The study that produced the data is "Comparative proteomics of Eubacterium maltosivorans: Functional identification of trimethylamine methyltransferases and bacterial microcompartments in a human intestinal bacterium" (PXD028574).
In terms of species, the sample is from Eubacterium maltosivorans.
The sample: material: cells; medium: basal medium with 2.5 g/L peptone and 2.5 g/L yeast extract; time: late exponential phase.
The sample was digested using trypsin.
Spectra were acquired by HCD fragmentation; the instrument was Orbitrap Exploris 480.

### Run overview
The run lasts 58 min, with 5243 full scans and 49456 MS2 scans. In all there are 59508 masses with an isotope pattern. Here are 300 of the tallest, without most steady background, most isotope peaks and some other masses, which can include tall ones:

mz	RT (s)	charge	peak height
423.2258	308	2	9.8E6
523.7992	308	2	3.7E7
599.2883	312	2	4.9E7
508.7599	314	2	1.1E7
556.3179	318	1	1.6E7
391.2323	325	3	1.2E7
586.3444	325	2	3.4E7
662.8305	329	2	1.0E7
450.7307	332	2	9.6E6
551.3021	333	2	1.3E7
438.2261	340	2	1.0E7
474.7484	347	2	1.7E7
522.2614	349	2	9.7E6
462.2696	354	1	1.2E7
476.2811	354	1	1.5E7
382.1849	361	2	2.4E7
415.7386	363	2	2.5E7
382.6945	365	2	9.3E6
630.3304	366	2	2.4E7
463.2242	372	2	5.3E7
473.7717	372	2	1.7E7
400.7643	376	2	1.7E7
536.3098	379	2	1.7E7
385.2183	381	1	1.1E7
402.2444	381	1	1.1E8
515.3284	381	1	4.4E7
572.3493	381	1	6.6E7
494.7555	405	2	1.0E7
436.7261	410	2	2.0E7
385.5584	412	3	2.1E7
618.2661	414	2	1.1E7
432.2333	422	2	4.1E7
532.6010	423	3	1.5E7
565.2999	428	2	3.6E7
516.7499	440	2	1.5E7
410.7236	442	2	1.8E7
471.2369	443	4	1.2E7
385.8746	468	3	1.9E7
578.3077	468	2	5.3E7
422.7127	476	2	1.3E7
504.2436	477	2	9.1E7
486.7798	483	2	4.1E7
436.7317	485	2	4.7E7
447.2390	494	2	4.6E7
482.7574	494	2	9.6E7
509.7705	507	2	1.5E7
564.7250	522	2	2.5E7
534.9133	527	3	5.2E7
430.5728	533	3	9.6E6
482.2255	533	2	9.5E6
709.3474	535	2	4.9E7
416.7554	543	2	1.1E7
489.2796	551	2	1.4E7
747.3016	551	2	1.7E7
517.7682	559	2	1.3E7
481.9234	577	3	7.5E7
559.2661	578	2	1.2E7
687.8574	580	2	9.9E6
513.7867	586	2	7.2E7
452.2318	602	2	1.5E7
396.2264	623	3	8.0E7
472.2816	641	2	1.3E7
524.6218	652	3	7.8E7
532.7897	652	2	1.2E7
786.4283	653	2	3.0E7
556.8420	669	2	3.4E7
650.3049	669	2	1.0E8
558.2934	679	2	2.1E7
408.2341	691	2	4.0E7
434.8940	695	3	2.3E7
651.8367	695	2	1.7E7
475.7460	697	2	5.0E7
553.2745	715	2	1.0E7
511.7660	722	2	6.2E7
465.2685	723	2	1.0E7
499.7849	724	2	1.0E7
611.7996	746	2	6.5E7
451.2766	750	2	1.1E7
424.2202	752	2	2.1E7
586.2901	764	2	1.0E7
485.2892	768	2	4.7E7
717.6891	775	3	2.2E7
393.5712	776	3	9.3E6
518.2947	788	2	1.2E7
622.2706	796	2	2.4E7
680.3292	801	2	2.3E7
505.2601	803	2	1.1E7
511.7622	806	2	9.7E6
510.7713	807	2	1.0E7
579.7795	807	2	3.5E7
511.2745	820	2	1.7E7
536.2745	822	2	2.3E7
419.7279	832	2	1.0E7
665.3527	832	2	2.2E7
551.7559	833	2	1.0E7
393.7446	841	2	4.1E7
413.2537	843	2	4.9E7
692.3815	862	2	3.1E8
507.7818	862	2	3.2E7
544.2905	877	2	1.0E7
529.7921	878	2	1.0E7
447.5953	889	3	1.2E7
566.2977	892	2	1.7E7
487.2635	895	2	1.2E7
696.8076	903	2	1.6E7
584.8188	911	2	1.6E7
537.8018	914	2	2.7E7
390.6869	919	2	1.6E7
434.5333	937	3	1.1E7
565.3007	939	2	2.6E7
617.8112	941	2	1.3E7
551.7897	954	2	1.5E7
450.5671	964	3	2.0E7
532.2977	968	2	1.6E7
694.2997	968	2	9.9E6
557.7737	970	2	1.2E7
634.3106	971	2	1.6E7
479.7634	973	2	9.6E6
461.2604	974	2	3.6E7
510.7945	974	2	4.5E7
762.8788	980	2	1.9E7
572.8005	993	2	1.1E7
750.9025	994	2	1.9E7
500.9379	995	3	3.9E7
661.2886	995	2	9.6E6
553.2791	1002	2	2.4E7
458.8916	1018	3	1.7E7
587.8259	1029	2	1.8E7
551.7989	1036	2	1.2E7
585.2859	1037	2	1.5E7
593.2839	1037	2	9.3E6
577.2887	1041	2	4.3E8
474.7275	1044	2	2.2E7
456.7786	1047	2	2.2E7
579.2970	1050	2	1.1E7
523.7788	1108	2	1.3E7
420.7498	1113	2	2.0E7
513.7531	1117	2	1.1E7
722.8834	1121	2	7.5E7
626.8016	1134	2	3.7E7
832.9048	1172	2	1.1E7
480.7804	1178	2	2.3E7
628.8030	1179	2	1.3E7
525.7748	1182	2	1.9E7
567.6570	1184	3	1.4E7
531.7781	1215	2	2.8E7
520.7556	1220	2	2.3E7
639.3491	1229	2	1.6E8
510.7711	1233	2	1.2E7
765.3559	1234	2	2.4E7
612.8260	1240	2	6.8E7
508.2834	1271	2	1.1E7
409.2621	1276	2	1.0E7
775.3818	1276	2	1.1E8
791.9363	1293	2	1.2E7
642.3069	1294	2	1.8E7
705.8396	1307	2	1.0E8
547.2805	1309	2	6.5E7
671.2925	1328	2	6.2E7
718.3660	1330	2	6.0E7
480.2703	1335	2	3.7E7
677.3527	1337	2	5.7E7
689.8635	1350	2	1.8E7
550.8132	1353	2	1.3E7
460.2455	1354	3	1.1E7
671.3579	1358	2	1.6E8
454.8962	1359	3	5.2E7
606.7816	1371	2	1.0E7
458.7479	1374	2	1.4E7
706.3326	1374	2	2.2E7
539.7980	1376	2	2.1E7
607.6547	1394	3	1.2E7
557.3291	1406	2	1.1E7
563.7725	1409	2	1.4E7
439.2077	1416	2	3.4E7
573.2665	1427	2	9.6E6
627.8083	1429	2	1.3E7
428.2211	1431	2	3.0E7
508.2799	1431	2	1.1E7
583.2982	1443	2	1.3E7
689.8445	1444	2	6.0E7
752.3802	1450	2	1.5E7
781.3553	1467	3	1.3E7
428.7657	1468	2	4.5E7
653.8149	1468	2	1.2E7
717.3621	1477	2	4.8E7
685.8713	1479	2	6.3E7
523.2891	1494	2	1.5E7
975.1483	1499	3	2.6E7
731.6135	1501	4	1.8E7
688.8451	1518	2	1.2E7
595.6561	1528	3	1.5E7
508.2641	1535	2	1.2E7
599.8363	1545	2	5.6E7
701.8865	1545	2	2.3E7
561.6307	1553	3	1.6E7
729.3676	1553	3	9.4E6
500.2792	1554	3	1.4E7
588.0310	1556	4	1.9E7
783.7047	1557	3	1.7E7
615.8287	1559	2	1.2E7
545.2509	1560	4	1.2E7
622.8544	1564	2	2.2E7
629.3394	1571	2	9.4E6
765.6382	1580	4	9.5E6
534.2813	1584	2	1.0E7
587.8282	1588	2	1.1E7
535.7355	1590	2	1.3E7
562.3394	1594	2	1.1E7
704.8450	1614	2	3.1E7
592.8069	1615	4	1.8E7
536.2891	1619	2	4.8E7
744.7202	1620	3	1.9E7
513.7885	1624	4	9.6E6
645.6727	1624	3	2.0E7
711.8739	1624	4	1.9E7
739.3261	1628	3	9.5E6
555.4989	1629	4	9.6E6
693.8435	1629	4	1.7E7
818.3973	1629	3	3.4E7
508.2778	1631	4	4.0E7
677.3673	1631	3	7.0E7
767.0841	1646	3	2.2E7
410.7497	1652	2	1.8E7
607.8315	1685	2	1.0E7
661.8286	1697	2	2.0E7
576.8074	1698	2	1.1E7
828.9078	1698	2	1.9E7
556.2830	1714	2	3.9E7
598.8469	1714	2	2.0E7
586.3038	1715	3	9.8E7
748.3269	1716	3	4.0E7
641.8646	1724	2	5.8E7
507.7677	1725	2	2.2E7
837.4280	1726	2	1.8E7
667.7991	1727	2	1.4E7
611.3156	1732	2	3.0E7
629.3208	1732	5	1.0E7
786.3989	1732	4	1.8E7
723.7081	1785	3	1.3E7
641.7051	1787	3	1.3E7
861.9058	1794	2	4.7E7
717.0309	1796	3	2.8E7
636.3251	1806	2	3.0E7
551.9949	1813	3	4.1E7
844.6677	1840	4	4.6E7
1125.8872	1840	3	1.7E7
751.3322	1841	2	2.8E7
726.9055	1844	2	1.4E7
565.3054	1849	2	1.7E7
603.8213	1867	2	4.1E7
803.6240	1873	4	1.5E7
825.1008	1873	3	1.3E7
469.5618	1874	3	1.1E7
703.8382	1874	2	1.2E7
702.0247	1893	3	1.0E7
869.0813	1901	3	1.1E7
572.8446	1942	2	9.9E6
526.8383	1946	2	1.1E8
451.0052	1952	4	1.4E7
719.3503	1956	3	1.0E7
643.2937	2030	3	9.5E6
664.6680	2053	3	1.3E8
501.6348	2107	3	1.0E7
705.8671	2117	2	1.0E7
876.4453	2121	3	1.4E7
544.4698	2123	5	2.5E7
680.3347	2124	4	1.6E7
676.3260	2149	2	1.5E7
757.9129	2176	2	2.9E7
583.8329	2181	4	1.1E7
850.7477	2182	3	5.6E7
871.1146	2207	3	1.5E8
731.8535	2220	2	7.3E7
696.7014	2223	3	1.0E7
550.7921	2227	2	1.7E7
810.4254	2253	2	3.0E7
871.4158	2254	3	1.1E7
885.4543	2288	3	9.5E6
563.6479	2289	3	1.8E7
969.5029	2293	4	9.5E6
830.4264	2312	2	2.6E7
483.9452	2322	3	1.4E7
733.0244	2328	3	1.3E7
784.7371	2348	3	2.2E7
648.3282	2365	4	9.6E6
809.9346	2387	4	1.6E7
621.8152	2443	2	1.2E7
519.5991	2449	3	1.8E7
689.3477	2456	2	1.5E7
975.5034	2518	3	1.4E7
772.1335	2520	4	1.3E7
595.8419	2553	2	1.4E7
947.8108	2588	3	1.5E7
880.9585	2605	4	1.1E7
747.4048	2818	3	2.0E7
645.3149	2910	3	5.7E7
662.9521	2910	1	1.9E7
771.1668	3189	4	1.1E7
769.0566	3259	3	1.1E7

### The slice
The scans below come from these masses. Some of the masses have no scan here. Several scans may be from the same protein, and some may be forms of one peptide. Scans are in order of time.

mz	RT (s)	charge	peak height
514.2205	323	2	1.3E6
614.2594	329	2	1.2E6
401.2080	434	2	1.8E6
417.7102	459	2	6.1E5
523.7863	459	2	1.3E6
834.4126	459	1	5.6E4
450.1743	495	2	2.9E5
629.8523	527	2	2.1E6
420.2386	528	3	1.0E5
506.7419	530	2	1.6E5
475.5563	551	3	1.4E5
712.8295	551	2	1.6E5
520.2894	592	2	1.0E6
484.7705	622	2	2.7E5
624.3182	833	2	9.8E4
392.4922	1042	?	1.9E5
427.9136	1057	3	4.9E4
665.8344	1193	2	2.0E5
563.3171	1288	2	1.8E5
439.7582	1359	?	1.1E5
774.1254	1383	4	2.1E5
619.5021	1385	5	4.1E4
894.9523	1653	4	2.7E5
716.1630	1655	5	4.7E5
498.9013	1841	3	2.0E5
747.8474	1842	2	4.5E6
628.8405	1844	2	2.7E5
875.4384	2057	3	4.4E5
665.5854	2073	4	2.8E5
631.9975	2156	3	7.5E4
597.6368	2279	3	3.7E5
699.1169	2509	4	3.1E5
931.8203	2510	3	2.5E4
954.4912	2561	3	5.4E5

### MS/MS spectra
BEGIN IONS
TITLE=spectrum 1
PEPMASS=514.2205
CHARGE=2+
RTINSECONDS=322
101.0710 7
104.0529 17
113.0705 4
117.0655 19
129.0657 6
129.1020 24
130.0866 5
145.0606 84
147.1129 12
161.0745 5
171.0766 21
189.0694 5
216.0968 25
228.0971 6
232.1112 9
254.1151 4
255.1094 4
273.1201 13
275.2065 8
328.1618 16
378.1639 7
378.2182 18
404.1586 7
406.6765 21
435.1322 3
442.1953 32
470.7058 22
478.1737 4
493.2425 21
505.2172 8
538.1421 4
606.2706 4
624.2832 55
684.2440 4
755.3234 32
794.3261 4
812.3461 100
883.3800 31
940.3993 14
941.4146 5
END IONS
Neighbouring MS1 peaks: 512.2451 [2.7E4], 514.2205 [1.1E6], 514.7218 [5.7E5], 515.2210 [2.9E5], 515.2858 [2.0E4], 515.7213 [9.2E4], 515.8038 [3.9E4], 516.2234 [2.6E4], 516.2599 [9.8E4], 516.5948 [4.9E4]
Peptide matches:
* SGAGMMDCKK - 99%
From: Elongation factor Ts (tsf, A0A2A5TA19)
Ion assignments:
m/z 101.0710: int GA-CO
m/z 104.0529: imm. M
m/z 117.0655: a2
m/z 129.0657: int GA
m/z 129.1020: y1-H2O
m/z 130.0866: y1-NH3
m/z 145.0606: b2
m/z 147.1129: y1
m/z 161.0745: int GM-CO
m/z 189.0694: int GM
m/z 216.0968: b3
m/z 232.1112: int CK
m/z 255.1094: b4-H2O
m/z 273.1201: b4
m/z 275.2065: y2
m/z 378.1639: y6++
m/z 378.2182: y3
m/z 404.1586: b5
m/z 406.6765: y7++
m/z 435.1322: int GMMD
m/z 442.1953: y8++
m/z 470.7058: y9++
m/z 493.2425: y4
m/z 505.2172: p-H2O++
m/z 606.2706: y5-H2O
m/z 624.2832: y5
m/z 755.3234: y6
m/z 794.3261: y7-H2O
m/z 812.3461: y7
m/z 883.3800: y8
m/z 940.3993: y9

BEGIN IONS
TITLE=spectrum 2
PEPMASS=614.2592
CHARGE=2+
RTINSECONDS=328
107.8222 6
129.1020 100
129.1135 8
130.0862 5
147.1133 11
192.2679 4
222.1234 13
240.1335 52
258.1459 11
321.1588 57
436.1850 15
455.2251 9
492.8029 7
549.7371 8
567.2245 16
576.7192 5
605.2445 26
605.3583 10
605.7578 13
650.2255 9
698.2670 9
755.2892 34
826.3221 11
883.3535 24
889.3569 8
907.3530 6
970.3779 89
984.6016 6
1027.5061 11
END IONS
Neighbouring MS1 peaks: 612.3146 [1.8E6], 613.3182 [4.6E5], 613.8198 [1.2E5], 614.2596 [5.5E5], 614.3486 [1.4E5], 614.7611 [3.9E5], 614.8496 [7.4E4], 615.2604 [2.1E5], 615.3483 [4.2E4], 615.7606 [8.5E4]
Peptide matches:
* EKSGAGMMDC(pam)K - 90%
From: Elongation factor Ts (tsf, A0A2A5TA19)
Ion assignments:
m/z 129.1020: y1-H2O
m/z 130.0862: y1-NH3
m/z 147.1133: y1
m/z 240.1335: b2-H2O
m/z 258.1459: b2
m/z 321.1588: y2
m/z 436.1850: y3
m/z 455.2251: b5-H2O
m/z 549.7371: y10++
m/z 567.2245: y4
m/z 605.7578: p-NH3++
m/z 698.2670: y5
m/z 755.2892: y6
m/z 826.3221: y7
m/z 883.3535: y8
m/z 889.3569: b9-H2O
m/z 907.3530: b9
m/z 970.3779: y9

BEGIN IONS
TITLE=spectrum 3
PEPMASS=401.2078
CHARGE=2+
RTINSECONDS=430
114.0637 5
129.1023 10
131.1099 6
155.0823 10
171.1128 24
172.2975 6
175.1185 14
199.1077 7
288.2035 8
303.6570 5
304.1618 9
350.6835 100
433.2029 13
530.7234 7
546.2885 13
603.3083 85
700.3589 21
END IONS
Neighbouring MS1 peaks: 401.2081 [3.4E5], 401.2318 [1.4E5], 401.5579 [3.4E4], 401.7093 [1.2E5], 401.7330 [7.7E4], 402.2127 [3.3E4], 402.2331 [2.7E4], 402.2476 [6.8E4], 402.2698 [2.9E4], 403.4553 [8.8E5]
Peptide matches:
* TPGLEER - 99%
From: UTP--glucose-1-phosphate uridylyltransferase (galU, A0A4P9CAI6)
Ion assignments:
m/z 155.0823: int PG
m/z 171.1128: a2
m/z 175.1185: y1
m/z 199.1077: b2
m/z 304.1618: y2
m/z 350.6835: y6++
m/z 433.2029: y3
m/z 546.2885: y4
m/z 603.3083: y5
m/z 700.3589: y6

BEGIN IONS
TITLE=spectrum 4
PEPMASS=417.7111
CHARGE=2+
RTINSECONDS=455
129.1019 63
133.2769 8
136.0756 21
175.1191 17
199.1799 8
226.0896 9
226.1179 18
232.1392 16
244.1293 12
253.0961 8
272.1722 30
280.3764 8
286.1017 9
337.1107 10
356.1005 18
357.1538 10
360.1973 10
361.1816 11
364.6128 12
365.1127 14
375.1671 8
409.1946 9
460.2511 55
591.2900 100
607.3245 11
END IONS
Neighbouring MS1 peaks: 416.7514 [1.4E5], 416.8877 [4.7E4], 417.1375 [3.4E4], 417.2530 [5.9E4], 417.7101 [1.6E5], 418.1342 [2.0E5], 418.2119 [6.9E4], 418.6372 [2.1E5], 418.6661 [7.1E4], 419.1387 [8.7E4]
Peptide matches:
* DKMVEGR - 99%
From: Elongation factor Ts (tsf, A0A2A5TA19)
Ion assignments:
m/z 175.1191: y1
m/z 226.1179: b2-H2O
m/z 232.1392: y2
m/z 244.1293: b2
m/z 357.1538: b3-H2O
m/z 360.1973: y6++
m/z 361.1816: y3
m/z 375.1671: b3
m/z 409.1946: p-NH3++
m/z 460.2511: y4
m/z 591.2900: y5

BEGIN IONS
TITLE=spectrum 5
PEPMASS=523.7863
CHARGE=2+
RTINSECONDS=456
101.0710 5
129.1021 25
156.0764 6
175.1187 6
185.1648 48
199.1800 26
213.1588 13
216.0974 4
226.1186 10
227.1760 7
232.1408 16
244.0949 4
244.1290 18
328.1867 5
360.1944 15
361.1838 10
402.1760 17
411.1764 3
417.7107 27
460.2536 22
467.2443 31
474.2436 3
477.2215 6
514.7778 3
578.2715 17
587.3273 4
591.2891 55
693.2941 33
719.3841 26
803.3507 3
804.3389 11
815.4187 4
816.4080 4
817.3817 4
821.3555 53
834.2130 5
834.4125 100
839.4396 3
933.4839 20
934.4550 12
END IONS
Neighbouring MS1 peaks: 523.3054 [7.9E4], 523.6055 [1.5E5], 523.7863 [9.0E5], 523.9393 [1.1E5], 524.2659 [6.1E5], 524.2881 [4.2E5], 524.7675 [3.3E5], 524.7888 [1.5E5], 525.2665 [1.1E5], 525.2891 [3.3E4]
Against scan 4, the neutral mass is about 212.15 Da heavier. The two peak together, so the shorter may have broken off the longer in the ion source. Recurring here: scan 4's y1, y2, y3, y4, y5 and y6++. Shifted by that mass: that scan's b3 to 587.3273 (b5 here).
Peptide matches:
* IVDKMVEGR - 99%
From: Elongation factor Ts (tsf, A0A2A5TA19)
Ion assignments:
m/z 175.1187: y1
m/z 185.1648: a2
m/z 213.1588: b2
m/z 232.1408: y2
m/z 244.1290: int DK
m/z 328.1867: b3
m/z 360.1944: y6++
m/z 361.1838: y3
m/z 417.7107: y7++
m/z 460.2536: y4
m/z 467.2443: y8++
m/z 514.7778: p-H2O++
m/z 587.3273: b5
m/z 591.2891: y5
m/z 719.3841: y6
m/z 815.4187: b7
m/z 816.4080: y7-H2O
m/z 817.3817: y7-NH3
m/z 834.4125: y7
m/z 933.4839: y8

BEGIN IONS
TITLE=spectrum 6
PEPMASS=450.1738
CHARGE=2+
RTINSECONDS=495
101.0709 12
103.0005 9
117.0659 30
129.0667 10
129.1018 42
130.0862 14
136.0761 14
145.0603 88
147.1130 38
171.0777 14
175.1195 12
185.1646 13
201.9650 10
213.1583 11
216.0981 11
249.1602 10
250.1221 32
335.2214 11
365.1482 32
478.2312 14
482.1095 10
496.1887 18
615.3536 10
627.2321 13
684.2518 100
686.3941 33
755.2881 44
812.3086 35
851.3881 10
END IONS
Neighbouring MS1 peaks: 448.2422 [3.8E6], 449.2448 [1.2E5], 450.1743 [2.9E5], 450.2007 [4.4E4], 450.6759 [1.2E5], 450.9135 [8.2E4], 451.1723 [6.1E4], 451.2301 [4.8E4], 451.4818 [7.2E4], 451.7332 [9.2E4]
Compared with scan 1, this peptide measures about 128.09 Da lighter. Recurring here: that scan's b2, b3 and y1. Shifted by that mass: that scan's y3 to 250.1221 (y2 here), y4 to 365.1482 (y3 here), y5 to 496.1887 (y4 here), y6 to 627.2321 (y5 here), y7 to 684.2518 (y6 here).
Peptide matches:
* SGAGMMDCK - 99%
From: Elongation factor Ts (tsf, A0A2A5TA19)
Ion assignments:
m/z 101.0709: int GA-CO
m/z 117.0659: a2
m/z 129.0667: int GA
m/z 129.1018: y1-H2O
m/z 130.0862: y1-NH3
m/z 145.0603: b2
m/z 147.1130: y1
m/z 216.0981: b3
m/z 250.1221: y2
m/z 365.1482: y3
m/z 496.1887: y4
m/z 627.2321: y5
m/z 684.2518: y6
m/z 755.2881: y7
m/z 812.3086: y8

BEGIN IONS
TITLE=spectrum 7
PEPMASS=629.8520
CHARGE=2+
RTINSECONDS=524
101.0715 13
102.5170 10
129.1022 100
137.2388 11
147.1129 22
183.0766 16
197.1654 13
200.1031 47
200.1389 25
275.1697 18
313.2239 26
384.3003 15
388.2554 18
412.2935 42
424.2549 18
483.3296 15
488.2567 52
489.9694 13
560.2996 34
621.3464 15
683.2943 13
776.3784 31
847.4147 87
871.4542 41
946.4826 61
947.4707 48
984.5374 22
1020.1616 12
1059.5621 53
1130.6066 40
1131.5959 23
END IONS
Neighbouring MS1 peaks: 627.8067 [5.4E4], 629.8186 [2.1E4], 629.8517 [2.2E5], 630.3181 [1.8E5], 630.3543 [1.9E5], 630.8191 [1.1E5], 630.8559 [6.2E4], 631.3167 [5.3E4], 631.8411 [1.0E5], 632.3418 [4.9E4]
Peptide matches:
* KALVATDGDIQK - 99%
From: Elongation factor Ts (tsf, A0A2A5TA19)
Ion assignments:
m/z 101.0715: imm. Q
m/z 129.1022: y1-H2O
m/z 147.1129: y1
m/z 200.1389: b2
m/z 275.1697: y2
m/z 313.2239: b3
m/z 388.2554: y3
m/z 412.2935: b4
m/z 483.3296: b5
m/z 560.2996: y5
m/z 621.3464: p-NH3++
m/z 776.3784: y7
m/z 847.4147: y8
m/z 871.4542: b9
m/z 946.4826: y9
m/z 984.5374: b10
m/z 1059.5621: y10
m/z 1130.6066: y11

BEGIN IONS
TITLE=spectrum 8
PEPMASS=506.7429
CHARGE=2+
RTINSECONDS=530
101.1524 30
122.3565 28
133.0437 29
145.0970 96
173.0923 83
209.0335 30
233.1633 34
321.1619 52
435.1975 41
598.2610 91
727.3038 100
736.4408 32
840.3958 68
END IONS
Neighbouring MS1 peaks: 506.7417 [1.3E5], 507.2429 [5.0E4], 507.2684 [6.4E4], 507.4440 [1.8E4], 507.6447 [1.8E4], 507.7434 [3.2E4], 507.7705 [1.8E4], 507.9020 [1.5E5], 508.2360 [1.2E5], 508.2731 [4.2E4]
Peptide matches:
* TAIEYNC(pam)K - 75%
From: Deoxyribose-phosphate aldolase (deoC, A0A4P9C839), if the peptide is right
Ion assignments:
m/z 145.0970: a2
m/z 173.0923: b2
m/z 321.1619: y2
m/z 435.1975: y3
m/z 598.2610: y4
m/z 727.3038: y5
m/z 840.3958: y6

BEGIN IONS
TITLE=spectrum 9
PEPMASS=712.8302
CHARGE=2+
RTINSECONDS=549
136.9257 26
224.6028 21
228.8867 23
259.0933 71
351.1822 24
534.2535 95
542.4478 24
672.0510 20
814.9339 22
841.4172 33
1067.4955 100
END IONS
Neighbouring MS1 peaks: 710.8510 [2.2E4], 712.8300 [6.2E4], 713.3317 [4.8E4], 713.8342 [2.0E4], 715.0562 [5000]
Peptide matches:
* EEVPEAEVEHEK - 90%
From: Elongation factor Ts (tsf, A0A2A5TA19)
Ion assignments:
m/z 259.0933: b2
m/z 534.2535: y9++
m/z 841.4172: y7
m/z 1067.4955: y9

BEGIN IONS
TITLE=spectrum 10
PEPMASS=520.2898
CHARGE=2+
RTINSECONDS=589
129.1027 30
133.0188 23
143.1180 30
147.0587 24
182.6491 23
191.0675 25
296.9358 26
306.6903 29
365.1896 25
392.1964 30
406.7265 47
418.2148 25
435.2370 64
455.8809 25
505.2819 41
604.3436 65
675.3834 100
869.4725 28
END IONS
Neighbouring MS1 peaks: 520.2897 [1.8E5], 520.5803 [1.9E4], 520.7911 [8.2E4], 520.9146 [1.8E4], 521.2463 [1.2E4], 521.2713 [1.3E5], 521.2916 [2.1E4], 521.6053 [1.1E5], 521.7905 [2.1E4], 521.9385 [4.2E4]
Peptide matches:
* GLGHAVLC(pam)AK - 75%
From: UTP--glucose-1-phosphate uridylyltransferase (galU, A0A4P9CAI6), if the peptide is right
Ion assignments:
m/z 129.1027: y1-H2O
m/z 143.1180: a2
m/z 365.1896: b4
m/z 392.1964: y3
m/z 406.7265: y7++
m/z 418.2148: b5-H2O
m/z 435.2370: y8++
m/z 505.2819: y4
m/z 604.3436: y5
m/z 675.3834: y6
m/z 869.4725: y8

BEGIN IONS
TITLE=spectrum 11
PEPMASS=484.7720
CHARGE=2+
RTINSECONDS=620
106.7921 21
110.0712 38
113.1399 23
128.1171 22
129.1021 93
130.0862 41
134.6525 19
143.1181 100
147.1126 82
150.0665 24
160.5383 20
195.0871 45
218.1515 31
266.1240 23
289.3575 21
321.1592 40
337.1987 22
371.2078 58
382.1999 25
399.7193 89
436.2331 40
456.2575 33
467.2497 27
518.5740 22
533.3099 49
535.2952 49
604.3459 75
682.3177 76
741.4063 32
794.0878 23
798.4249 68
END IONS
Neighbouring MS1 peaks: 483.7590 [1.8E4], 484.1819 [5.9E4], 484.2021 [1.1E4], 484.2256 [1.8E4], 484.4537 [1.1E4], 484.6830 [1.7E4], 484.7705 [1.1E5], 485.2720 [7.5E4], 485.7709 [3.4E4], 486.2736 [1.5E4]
Peptide matches:
* GLGHAVLCAK - 99%
From: UTP--glucose-1-phosphate uridylyltransferase (galU, A0A4P9CAI6)
Ion assignments:
m/z 110.0712: imm. H
m/z 129.1021: y1-H2O
m/z 130.0862: y1-NH3
m/z 143.1181: a2
m/z 147.1126: y1
m/z 195.0871: int GH
m/z 218.1515: y2
m/z 266.1240: int GHA
m/z 321.1592: y3
m/z 371.2078: y7++
m/z 399.7193: y8++
m/z 436.2331: b5
m/z 456.2575: y9++
m/z 533.3099: y5
m/z 535.2952: b6
m/z 604.3459: y6
m/z 741.4063: y7
m/z 798.4249: y8

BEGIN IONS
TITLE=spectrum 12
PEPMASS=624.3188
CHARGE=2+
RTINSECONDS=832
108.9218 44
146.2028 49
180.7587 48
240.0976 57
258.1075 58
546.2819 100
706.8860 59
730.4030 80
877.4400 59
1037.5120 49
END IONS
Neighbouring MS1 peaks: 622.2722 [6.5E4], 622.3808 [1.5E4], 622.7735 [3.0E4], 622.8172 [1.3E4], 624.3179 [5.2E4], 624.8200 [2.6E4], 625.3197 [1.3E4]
Peptide matches:
* EQIM(ox)AIGENVK - 90%
From: Elongation factor Ts (tsf, A0A2A5TA19)
Ion assignments:
m/z 240.0976: b2-H2O
m/z 258.1075: b2
m/z 546.2819: y5
m/z 730.4030: y7
m/z 877.4400: y8

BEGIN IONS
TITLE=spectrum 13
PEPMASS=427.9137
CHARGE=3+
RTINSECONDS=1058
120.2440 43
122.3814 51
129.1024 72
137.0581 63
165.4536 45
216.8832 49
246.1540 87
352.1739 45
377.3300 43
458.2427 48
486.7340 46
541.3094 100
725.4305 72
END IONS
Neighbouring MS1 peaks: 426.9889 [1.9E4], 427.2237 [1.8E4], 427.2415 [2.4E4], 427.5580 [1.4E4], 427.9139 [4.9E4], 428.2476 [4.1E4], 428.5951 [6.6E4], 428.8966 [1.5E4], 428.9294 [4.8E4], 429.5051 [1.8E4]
Peptide matches:
* RAAELIAVPDAR - 90%
From: Propanediol dehydratase small subunit PduE (pduE, A0A4V1GM22)
Ion assignments:
m/z 246.1540: y2
m/z 458.2427: y4
m/z 541.3094: b5
m/z 725.4305: b7

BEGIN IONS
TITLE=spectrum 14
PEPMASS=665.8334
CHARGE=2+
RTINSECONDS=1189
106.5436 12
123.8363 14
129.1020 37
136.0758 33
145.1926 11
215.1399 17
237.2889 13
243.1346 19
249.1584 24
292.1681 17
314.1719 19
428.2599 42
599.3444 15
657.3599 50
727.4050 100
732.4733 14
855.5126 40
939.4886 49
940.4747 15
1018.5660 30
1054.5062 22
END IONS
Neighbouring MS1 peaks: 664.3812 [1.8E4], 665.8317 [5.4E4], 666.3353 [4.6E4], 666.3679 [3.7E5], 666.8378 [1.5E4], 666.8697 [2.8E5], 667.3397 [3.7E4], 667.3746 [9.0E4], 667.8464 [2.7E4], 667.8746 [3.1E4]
Peptide matches:
* LYDPENPVIDR - 90%
From: Uncharacterized protein (CPZ25_012510, A0A4P9C927)
Ion assignments:
m/z 136.0758: imm. Y
m/z 249.1584: a2
m/z 599.3444: y5
m/z 939.4886: y8
m/z 1054.5062: y9
Likely interfering peptide: ELAYKGEIPGVR, 2+, precursor 666.37. Ions: b2 243.1346, b3 314.1719, y4 428.2599, y7 727.4050, y9 1018.5660

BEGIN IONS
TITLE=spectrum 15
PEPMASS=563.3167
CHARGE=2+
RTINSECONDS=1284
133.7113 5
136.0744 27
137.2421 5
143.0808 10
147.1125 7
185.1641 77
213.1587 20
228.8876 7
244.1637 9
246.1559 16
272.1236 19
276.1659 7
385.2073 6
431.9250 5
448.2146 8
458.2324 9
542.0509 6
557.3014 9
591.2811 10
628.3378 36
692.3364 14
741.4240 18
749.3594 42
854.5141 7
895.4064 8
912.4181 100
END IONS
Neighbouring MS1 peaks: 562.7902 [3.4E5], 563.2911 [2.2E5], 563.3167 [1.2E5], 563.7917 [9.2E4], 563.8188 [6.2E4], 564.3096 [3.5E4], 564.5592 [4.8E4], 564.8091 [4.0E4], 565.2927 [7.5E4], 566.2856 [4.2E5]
Against scan 13, this peptide measures about 156.10 Da lighter. The peaks in common include scan 13's y2 and y4. Shifted by that mass: that scan's b5 to 385.2073 (b4 here).
Peptide matches:
* AAELIAVPDAR - 99%
From: Propanediol dehydratase small subunit PduE (pduE, A0A4V1GM22)
Ion assignments:
m/z 143.0808: b2
m/z 246.1559: y2
m/z 272.1236: b3
m/z 385.2073: b4
m/z 458.2324: y4
m/z 557.3014: y5
m/z 628.3378: y6
m/z 741.4240: y7
m/z 854.5141: y8

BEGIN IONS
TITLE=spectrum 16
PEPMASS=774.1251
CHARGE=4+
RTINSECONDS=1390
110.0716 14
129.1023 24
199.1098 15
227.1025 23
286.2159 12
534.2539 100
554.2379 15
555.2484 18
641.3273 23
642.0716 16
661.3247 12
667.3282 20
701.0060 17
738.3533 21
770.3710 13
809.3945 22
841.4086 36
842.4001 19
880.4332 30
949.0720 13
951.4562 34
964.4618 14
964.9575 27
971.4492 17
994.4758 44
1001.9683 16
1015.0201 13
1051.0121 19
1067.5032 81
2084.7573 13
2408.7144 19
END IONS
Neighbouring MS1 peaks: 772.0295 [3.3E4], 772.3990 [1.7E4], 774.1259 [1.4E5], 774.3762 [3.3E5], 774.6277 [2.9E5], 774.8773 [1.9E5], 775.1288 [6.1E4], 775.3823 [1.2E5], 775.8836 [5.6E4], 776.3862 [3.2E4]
Against scan 9, the neutral mass is about 1668.83 Da heavier. The peaks in common include scan 9's y7, y9 and y9++.
Peptide matches:
* DVAMHIAAANPTYVSKEEVPEAEVEHEK - 90%
From: Elongation factor Ts (tsf, A0A2A5TA19)
Ion assignments:
m/z 110.0716: imm. H
m/z 129.1023: y1-H2O
m/z 227.1025: int PE
m/z 534.2539: y9++
m/z 554.2379: b5
m/z 641.3273: y5
m/z 667.3282: b6
m/z 738.3533: b7
m/z 770.3710: y6
m/z 809.3945: b8
m/z 841.4086: y7
m/z 880.4332: b9
m/z 951.4562: y16++
m/z 964.4618: b18++
m/z 964.9575: b18++ M+1
m/z 994.4758: b10
m/z 1001.9683: y17++
m/z 1067.5032: y9

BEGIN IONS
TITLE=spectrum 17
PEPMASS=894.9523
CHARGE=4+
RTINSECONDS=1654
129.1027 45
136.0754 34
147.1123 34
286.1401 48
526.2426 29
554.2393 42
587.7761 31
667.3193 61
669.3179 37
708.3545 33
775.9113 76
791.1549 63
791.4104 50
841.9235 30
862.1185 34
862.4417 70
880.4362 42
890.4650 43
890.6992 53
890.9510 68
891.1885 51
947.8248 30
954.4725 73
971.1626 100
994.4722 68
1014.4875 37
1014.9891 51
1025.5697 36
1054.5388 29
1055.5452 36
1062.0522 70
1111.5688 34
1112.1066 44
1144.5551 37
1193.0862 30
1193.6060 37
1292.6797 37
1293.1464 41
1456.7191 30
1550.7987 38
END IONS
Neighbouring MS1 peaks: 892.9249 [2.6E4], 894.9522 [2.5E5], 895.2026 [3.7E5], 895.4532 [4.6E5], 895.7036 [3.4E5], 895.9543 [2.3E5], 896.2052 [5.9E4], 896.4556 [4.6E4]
Compared with scan 16, the neutral mass is about 483.31 Da heavier. Recurring here: that scan's b5, b6, b9 and b10. Shifted by that mass, divided by the ion's charge: that scan's y9 to 1550.7987 (y13 here), y9++ to 775.9113 (y13++ here).
Peptide matches:
* DVAMHIAAANPTYVSKEEVPEAEVEHEKEILK - 90%
From: Elongation factor Ts (tsf, A0A2A5TA19)
Ion assignments:
m/z 129.1027: y1-H2O
m/z 136.0754: imm. Y
m/z 147.1123: y1
m/z 286.1401: b3
m/z 526.2426: a5
m/z 554.2393: b5
m/z 587.7761: b12-H2O++
m/z 667.3193: b6
m/z 669.3179: b13-H2O++
m/z 708.3545: y18+++
m/z 775.9113: y13++
m/z 880.4362: b9
m/z 890.4650: p-H2O++++
m/z 890.6992: p-NH3++++
m/z 890.9510: b17-H2O++
m/z 954.4725: y16++
m/z 994.4722: b10
m/z 1025.5697: y8
m/z 1062.0522: y18++
m/z 1111.5688: y19++
m/z 1550.7987: y13

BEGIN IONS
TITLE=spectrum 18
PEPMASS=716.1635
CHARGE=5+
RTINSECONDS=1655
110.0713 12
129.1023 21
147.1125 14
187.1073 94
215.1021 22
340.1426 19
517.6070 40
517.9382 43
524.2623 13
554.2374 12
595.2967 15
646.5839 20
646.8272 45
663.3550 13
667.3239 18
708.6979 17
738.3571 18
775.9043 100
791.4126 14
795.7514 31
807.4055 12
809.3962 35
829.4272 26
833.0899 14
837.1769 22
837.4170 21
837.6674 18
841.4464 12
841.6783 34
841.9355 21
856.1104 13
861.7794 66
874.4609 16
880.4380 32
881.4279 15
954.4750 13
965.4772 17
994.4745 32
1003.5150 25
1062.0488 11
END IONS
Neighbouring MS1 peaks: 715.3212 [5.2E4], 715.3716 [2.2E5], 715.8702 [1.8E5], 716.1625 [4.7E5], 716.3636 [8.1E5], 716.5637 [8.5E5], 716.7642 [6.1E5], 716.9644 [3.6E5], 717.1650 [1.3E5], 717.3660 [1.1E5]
Same neutral mass as scan 17, at another charge and at about the same time. Shared peaks include scan 17's b5, b6, b9, b10, y1, y13++, y16++ and y18++.
Peptide matches:
* DVAMHIAAANPTYVSKEEVPEAEVEHEKEILK - 90%
From: Elongation factor Ts (tsf, A0A2A5TA19)
Ion assignments:
m/z 110.0713: imm. H
m/z 129.1023: y1-H2O
m/z 147.1125: y1
m/z 187.1073: a2
m/z 215.1021: b2
m/z 340.1426: int AMH
m/z 517.6070: y13+++
m/z 517.9382: y13+++ M+1
m/z 554.2374: b5
m/z 667.3239: b6
m/z 738.3571: b7
m/z 775.9043: y13++
m/z 795.7514: y20+++
m/z 809.3962: b8
m/z 829.4272: y21+++
m/z 861.7794: y22+++
m/z 880.4380: b9
m/z 954.4750: y16++
m/z 994.4745: b10
m/z 1062.0488: y18++

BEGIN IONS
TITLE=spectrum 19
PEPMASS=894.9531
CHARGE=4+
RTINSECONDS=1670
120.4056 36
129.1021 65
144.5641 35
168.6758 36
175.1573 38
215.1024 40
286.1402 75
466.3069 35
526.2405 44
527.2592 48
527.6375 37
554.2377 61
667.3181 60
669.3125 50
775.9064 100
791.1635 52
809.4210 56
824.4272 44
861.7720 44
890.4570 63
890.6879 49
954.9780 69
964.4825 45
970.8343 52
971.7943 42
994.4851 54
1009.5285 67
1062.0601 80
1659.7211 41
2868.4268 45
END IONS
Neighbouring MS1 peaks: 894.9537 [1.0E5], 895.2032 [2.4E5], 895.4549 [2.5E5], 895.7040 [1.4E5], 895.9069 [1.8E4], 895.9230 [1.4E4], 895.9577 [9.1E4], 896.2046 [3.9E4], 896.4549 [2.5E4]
The same neutral mass as scan 18, at another charge and at about the same time. The peaks in common include that scan's b2, b5, b6, b10, y13++, y18++ and y22+++.
Peptide matches:
* DVAMHIAAANPTYVSKEEVPEAEVEHEKEILK - 90%
From: Elongation factor Ts (tsf, A0A2A5TA19)
Ion assignments:
m/z 129.1021: y1-H2O
m/z 215.1024: b2
m/z 286.1402: b3
m/z 526.2405: a5
m/z 554.2377: b5
m/z 667.3181: b6
m/z 669.3125: b13-H2O++
m/z 775.9064: y13++
m/z 861.7720: y22+++
m/z 890.4570: p-H2O++++
m/z 890.6879: p-NH3++++
m/z 964.4825: b18++
m/z 970.8343: y26+++
m/z 994.4851: b10
m/z 1009.5285: y17-H2O++
m/z 1062.0601: y18++

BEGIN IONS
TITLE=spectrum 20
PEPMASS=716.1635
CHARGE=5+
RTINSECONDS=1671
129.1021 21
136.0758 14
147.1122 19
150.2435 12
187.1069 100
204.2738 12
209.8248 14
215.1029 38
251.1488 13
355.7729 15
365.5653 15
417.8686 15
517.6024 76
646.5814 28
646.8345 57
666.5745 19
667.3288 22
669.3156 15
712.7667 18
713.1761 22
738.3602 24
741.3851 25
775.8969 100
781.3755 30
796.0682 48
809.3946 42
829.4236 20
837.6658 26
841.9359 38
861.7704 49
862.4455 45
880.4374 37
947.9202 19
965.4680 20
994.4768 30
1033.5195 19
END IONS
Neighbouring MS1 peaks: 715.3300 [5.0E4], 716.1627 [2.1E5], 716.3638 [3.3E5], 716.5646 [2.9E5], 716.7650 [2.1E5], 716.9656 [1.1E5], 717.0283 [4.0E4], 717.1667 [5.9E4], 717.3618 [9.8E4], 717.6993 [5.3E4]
The same precursor as scan 18 and at about the same time. The peaks in common include scan 18's b8, b9, b10, y1, y13++, y13+++, y21+++ and y22+++.
Peptide matches:
* DVAMHIAAANPTYVSKEEVPEAEVEHEKEILK - 90%
From: Elongation factor Ts (tsf, A0A2A5TA19)
Ion assignments:
m/z 129.1021: y1-H2O
m/z 136.0758: imm. Y
m/z 147.1122: y1
m/z 187.1069: a2
m/z 215.1029: b2
m/z 251.1488: int HI
m/z 517.6024: y13+++
m/z 667.3288: b6
m/z 669.3156: b13-H2O++
m/z 712.7667: p-NH3^5
m/z 738.3602: b7
m/z 741.3851: y19+++
m/z 775.8969: y13++
m/z 809.3946: b8
m/z 829.4236: y21+++
m/z 861.7704: y22+++
m/z 880.4374: b9
m/z 994.4768: b10

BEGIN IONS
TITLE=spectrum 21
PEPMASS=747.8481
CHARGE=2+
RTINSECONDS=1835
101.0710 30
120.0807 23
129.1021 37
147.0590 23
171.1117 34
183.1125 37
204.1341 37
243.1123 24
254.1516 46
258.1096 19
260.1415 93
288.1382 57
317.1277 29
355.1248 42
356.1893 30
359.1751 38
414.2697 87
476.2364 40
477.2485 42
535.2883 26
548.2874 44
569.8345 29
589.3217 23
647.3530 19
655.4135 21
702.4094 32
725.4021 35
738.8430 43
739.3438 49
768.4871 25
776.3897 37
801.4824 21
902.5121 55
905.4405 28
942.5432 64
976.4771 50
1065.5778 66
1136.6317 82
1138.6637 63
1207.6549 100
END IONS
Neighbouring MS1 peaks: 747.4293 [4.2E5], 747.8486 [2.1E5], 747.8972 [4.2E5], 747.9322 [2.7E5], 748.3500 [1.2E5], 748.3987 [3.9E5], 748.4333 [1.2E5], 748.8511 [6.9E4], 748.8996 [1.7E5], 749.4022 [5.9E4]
Peptide matches:
* QENFAEEVAAQMK - 99%
From: Elongation factor Ts (tsf, A0A2A5TA19)
Ion assignments:
m/z 101.0710: a1
m/z 120.0807: imm. F
m/z 129.1021: y1-H2O
m/z 258.1096: b2
m/z 260.1415: y2-H2O
m/z 355.1248: b3-NH3
m/z 477.2485: y4
m/z 548.2874: y5
m/z 647.3530: y6
m/z 738.8430: p-H2O++
m/z 739.3438: p-NH3++
m/z 776.3897: y7
m/z 905.4405: y8
m/z 976.4771: y9

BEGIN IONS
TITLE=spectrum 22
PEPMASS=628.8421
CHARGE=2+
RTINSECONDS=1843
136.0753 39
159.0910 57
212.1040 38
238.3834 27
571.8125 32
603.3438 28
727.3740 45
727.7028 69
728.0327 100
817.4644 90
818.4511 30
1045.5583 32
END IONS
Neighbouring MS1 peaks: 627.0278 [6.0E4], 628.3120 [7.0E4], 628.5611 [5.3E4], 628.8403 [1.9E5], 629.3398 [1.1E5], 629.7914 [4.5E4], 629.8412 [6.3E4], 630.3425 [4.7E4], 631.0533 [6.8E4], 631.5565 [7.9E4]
Peptide matches:
* NPDITIEDLVK - 90%
From: Elongation factor Ts (tsf, A0A2A5TA19)
Ion assignments:
m/z 212.1040: b2
m/z 571.8125: y10++
m/z 603.3438: y5
m/z 817.4644: y7
m/z 1045.5583: y9

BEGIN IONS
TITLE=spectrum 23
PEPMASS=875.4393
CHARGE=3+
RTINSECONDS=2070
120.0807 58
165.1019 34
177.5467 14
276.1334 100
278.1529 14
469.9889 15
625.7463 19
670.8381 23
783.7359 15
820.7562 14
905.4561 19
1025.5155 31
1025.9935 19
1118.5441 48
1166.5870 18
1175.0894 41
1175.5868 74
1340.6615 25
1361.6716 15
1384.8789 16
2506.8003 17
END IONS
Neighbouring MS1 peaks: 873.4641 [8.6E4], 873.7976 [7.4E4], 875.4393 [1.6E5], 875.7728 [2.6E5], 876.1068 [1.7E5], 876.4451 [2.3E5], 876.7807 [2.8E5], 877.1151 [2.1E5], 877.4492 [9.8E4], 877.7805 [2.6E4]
Peptide matches:
* FQLGEGIEKKQENFAEEVAAQMK - 60%
From: Elongation factor Ts (tsf, A0A2A5TA19), if the peptide is right
Ion assignments:
m/z 120.0807: imm. F
m/z 276.1334: b2
m/z 278.1529: y2
m/z 1025.5155: y18++
m/z 1118.5441: y20++
m/z 1175.0894: y21++
m/z 1175.5868: y21++ M+1

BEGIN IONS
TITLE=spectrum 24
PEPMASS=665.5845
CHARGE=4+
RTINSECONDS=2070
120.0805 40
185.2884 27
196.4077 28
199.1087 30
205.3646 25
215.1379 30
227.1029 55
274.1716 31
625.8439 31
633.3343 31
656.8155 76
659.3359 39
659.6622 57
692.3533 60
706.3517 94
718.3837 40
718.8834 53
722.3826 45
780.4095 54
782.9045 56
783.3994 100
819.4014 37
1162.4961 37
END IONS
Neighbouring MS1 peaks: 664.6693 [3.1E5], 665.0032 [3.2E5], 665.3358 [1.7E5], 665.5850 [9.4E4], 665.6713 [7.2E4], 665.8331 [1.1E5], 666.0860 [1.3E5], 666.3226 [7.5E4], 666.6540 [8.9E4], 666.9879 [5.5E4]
Peptide matches:
* NKDIITNHFDNVPELEFNLQMK - 60%
From: UTP--glucose-1-phosphate uridylyltransferase (galU, A0A4P9CAI6), if the peptide is right
Ion assignments:
m/z 120.0805: imm. F
m/z 633.3343: y5
m/z 656.8155: b11++
m/z 706.3517: b12++
m/z 722.3826: y12-H2O++
m/z 780.4095: y6
m/z 819.4014: b14++

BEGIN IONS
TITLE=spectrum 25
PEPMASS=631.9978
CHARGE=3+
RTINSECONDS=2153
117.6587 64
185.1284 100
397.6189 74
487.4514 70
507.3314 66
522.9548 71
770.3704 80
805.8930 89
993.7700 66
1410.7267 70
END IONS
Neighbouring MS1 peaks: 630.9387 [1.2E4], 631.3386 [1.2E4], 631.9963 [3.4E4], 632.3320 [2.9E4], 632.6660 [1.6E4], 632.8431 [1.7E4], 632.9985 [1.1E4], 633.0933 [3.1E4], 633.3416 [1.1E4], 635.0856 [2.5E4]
Peptide matches:
* ALVATDGDIQKAMEYLR - 60%
From: Elongation factor Ts (tsf, A0A2A5TA19), if the peptide is right
Ion assignments:
m/z 185.1284: b2
m/z 770.3704: y13++
m/z 805.8930: y14++

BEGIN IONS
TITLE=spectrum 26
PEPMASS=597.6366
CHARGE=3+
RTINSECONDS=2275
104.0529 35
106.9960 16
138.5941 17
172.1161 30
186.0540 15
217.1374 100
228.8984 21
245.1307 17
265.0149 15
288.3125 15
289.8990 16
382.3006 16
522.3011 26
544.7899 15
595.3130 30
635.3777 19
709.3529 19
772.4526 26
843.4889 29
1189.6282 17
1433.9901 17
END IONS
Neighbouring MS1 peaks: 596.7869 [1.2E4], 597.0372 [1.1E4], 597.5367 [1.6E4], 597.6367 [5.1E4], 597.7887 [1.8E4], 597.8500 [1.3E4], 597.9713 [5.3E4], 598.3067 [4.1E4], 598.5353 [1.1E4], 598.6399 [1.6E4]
Peptide matches:
* MIEDITNMAHIFTVR - 99%
From: UTP--glucose-1-phosphate uridylyltransferase (galU, A0A4P9CAI6)
Ion assignments:
m/z 104.0529: imm. M
m/z 217.1374: a2
m/z 245.1307: b2
m/z 522.3011: y4
m/z 544.7899: y9++
m/z 595.3130: y10++
m/z 635.3777: y5
m/z 709.3529: y12++
m/z 772.4526: y6
m/z 843.4889: y7
m/z 1189.6282: y10

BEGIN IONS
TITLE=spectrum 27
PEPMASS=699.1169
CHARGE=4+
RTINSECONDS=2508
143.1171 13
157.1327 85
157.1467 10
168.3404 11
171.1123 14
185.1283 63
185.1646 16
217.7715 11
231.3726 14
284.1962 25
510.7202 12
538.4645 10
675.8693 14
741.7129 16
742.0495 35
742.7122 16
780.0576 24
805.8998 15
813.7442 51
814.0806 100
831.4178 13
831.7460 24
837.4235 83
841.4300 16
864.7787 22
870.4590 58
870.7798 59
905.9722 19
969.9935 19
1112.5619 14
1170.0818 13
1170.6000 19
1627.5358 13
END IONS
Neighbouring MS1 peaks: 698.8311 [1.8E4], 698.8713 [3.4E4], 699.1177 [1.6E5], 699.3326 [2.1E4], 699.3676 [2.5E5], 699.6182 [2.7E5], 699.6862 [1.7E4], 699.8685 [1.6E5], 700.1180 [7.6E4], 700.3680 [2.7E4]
Peptide matches:
* ALVATDGDIQKAMEYLREQGLAATTK - 90%
From: Elongation factor Ts (tsf, A0A2A5TA19)
Ion assignments:
m/z 143.1171: int VA-CO
m/z 157.1327: a2
m/z 171.1123: int VA
m/z 185.1283: b2
m/z 284.1962: b3
m/z 675.8693: y12++
m/z 741.7129: y20+++
m/z 742.0495: y20+++ M+1
m/z 780.0576: y21+++
m/z 805.8998: y14++
m/z 813.7442: y22+++
m/z 814.0806: y22+++ M+1
m/z 837.4235: y23+++
m/z 841.4300: y15++
m/z 870.4590: y24+++

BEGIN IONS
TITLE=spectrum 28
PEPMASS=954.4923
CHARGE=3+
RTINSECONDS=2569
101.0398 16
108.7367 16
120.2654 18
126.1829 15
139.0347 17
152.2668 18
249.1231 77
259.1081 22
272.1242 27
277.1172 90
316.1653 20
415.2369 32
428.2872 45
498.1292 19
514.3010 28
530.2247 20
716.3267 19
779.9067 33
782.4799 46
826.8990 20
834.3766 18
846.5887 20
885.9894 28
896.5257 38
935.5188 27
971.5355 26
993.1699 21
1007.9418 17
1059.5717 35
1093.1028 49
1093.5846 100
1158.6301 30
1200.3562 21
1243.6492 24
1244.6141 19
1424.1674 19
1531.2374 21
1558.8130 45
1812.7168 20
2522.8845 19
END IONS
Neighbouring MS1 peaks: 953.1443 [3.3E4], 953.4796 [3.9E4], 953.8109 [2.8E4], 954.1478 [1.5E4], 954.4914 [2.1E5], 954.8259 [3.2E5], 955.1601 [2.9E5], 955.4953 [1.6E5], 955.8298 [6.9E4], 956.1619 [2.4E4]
Peptide matches:
* EFVGDEPFAVVLGDDIVYNPEKPALK - 90%
From: UTP--glucose-1-phosphate uridylyltransferase (galU, A0A4P9CAI6)
Ion assignments:
m/z 249.1231: a2
m/z 259.1081: b2-H2O
m/z 272.1242: int VGD
m/z 277.1172: b2
m/z 316.1653: int PFA
m/z 415.2369: int PFAV
m/z 428.2872: y4
m/z 514.3010: int PFAVV
m/z 530.2247: b5-H2O
m/z 779.9067: y14++
m/z 782.4799: y7
m/z 885.9894: y16++
m/z 896.5257: y8
m/z 935.5188: y17++
m/z 1059.5717: y9
m/z 1093.1028: y20++
m/z 1243.6492: y23++
m/z 1558.8130: y14

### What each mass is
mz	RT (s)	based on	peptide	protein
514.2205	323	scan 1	SGAGMMDCKK	tsf
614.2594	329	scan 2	EKSGAGMMDC(pam)K	tsf
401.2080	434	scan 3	TPGLEER	galU
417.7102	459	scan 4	DKMVEGR	tsf
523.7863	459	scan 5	IVDKMVEGR	tsf
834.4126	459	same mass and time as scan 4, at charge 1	DKMVEGR	tsf
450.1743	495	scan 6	SGAGMMDCK	tsf
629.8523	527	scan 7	KALVATDGDIQK	tsf
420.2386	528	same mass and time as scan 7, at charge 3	KALVATDGDIQK	tsf
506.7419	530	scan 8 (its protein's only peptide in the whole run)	TAIEYNC(pam)K (uncertain)	deoC, if the peptide is right (rests on one peptide)
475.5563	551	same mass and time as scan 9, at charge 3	EEVPEAEVEHEK	tsf
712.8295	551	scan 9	EEVPEAEVEHEK	tsf
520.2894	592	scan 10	GLGHAVLC(pam)AK (uncertain)	galU, if the peptide is right
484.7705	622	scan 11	GLGHAVLCAK	galU
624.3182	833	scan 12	EQIM(ox)AIGENVK	tsf
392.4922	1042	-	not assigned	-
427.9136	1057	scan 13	RAAELIAVPDAR	pduE
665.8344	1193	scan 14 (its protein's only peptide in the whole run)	LYDPENPVIDR	Uncharacterized protein (A0A4P9C927) (rests on one peptide)
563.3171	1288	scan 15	AAELIAVPDAR	pduE
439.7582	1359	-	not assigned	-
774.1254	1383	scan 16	DVAMHIAAANPTYVSKEEVPEAEVEHEK	tsf
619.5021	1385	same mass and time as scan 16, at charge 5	DVAMHIAAANPTYVSKEEVPEAEVEHEK	tsf
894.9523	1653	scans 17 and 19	DVAMHIAAANPTYVSKEEVPEAEVEHEKEILK	tsf
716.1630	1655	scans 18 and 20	DVAMHIAAANPTYVSKEEVPEAEVEHEKEILK	tsf
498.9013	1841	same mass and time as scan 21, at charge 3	QENFAEEVAAQMK	tsf
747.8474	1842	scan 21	QENFAEEVAAQMK	tsf
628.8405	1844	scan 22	NPDITIEDLVK	tsf
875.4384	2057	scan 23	FQLGEGIEKKQENFAEEVAAQMK (uncertain)	tsf, if the peptide is right
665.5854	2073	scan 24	NKDIITNHFDNVPELEFNLQMK (uncertain)	galU, if the peptide is right
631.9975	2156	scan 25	ALVATDGDIQKAMEYLR (uncertain)	tsf, if the peptide is right
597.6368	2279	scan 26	MIEDITNMAHIFTVR	galU
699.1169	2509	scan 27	ALVATDGDIQKAMEYLREQGLAATTK	tsf
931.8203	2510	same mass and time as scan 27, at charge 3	ALVATDGDIQKAMEYLREQGLAATTK	tsf
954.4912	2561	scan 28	EFVGDEPFAVVLGDDIVYNPEKPALK	galU

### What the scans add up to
- Scans 1, 2, 4, 5, 6, 7, 9, 12, 16, 17, 18, 19, 20, 21, 22 and 27: 13 peptides of Elongation factor Ts (tsf, A0A2A5TA19). These scans cover residues 11-48, 94-125, 137-145, 163-184 and 201-213 of its 213 residues. Scans 23 and 25 may belong here too.
- Scans 3, 11, 26 and 28: 4 peptides of UTP--glucose-1-phosphate uridylyltransferase (galU, A0A4P9CAI6). These scans cover residues 88-102, 108-143 and 272-278 of its 290 residues. Scans 10 and 24 may belong here too.
- Scans 13 and 15: 2 peptides of Propanediol dehydratase small subunit PduE (pduE, A0A4V1GM22). These scans cover residues 103-114 of its 169 residues.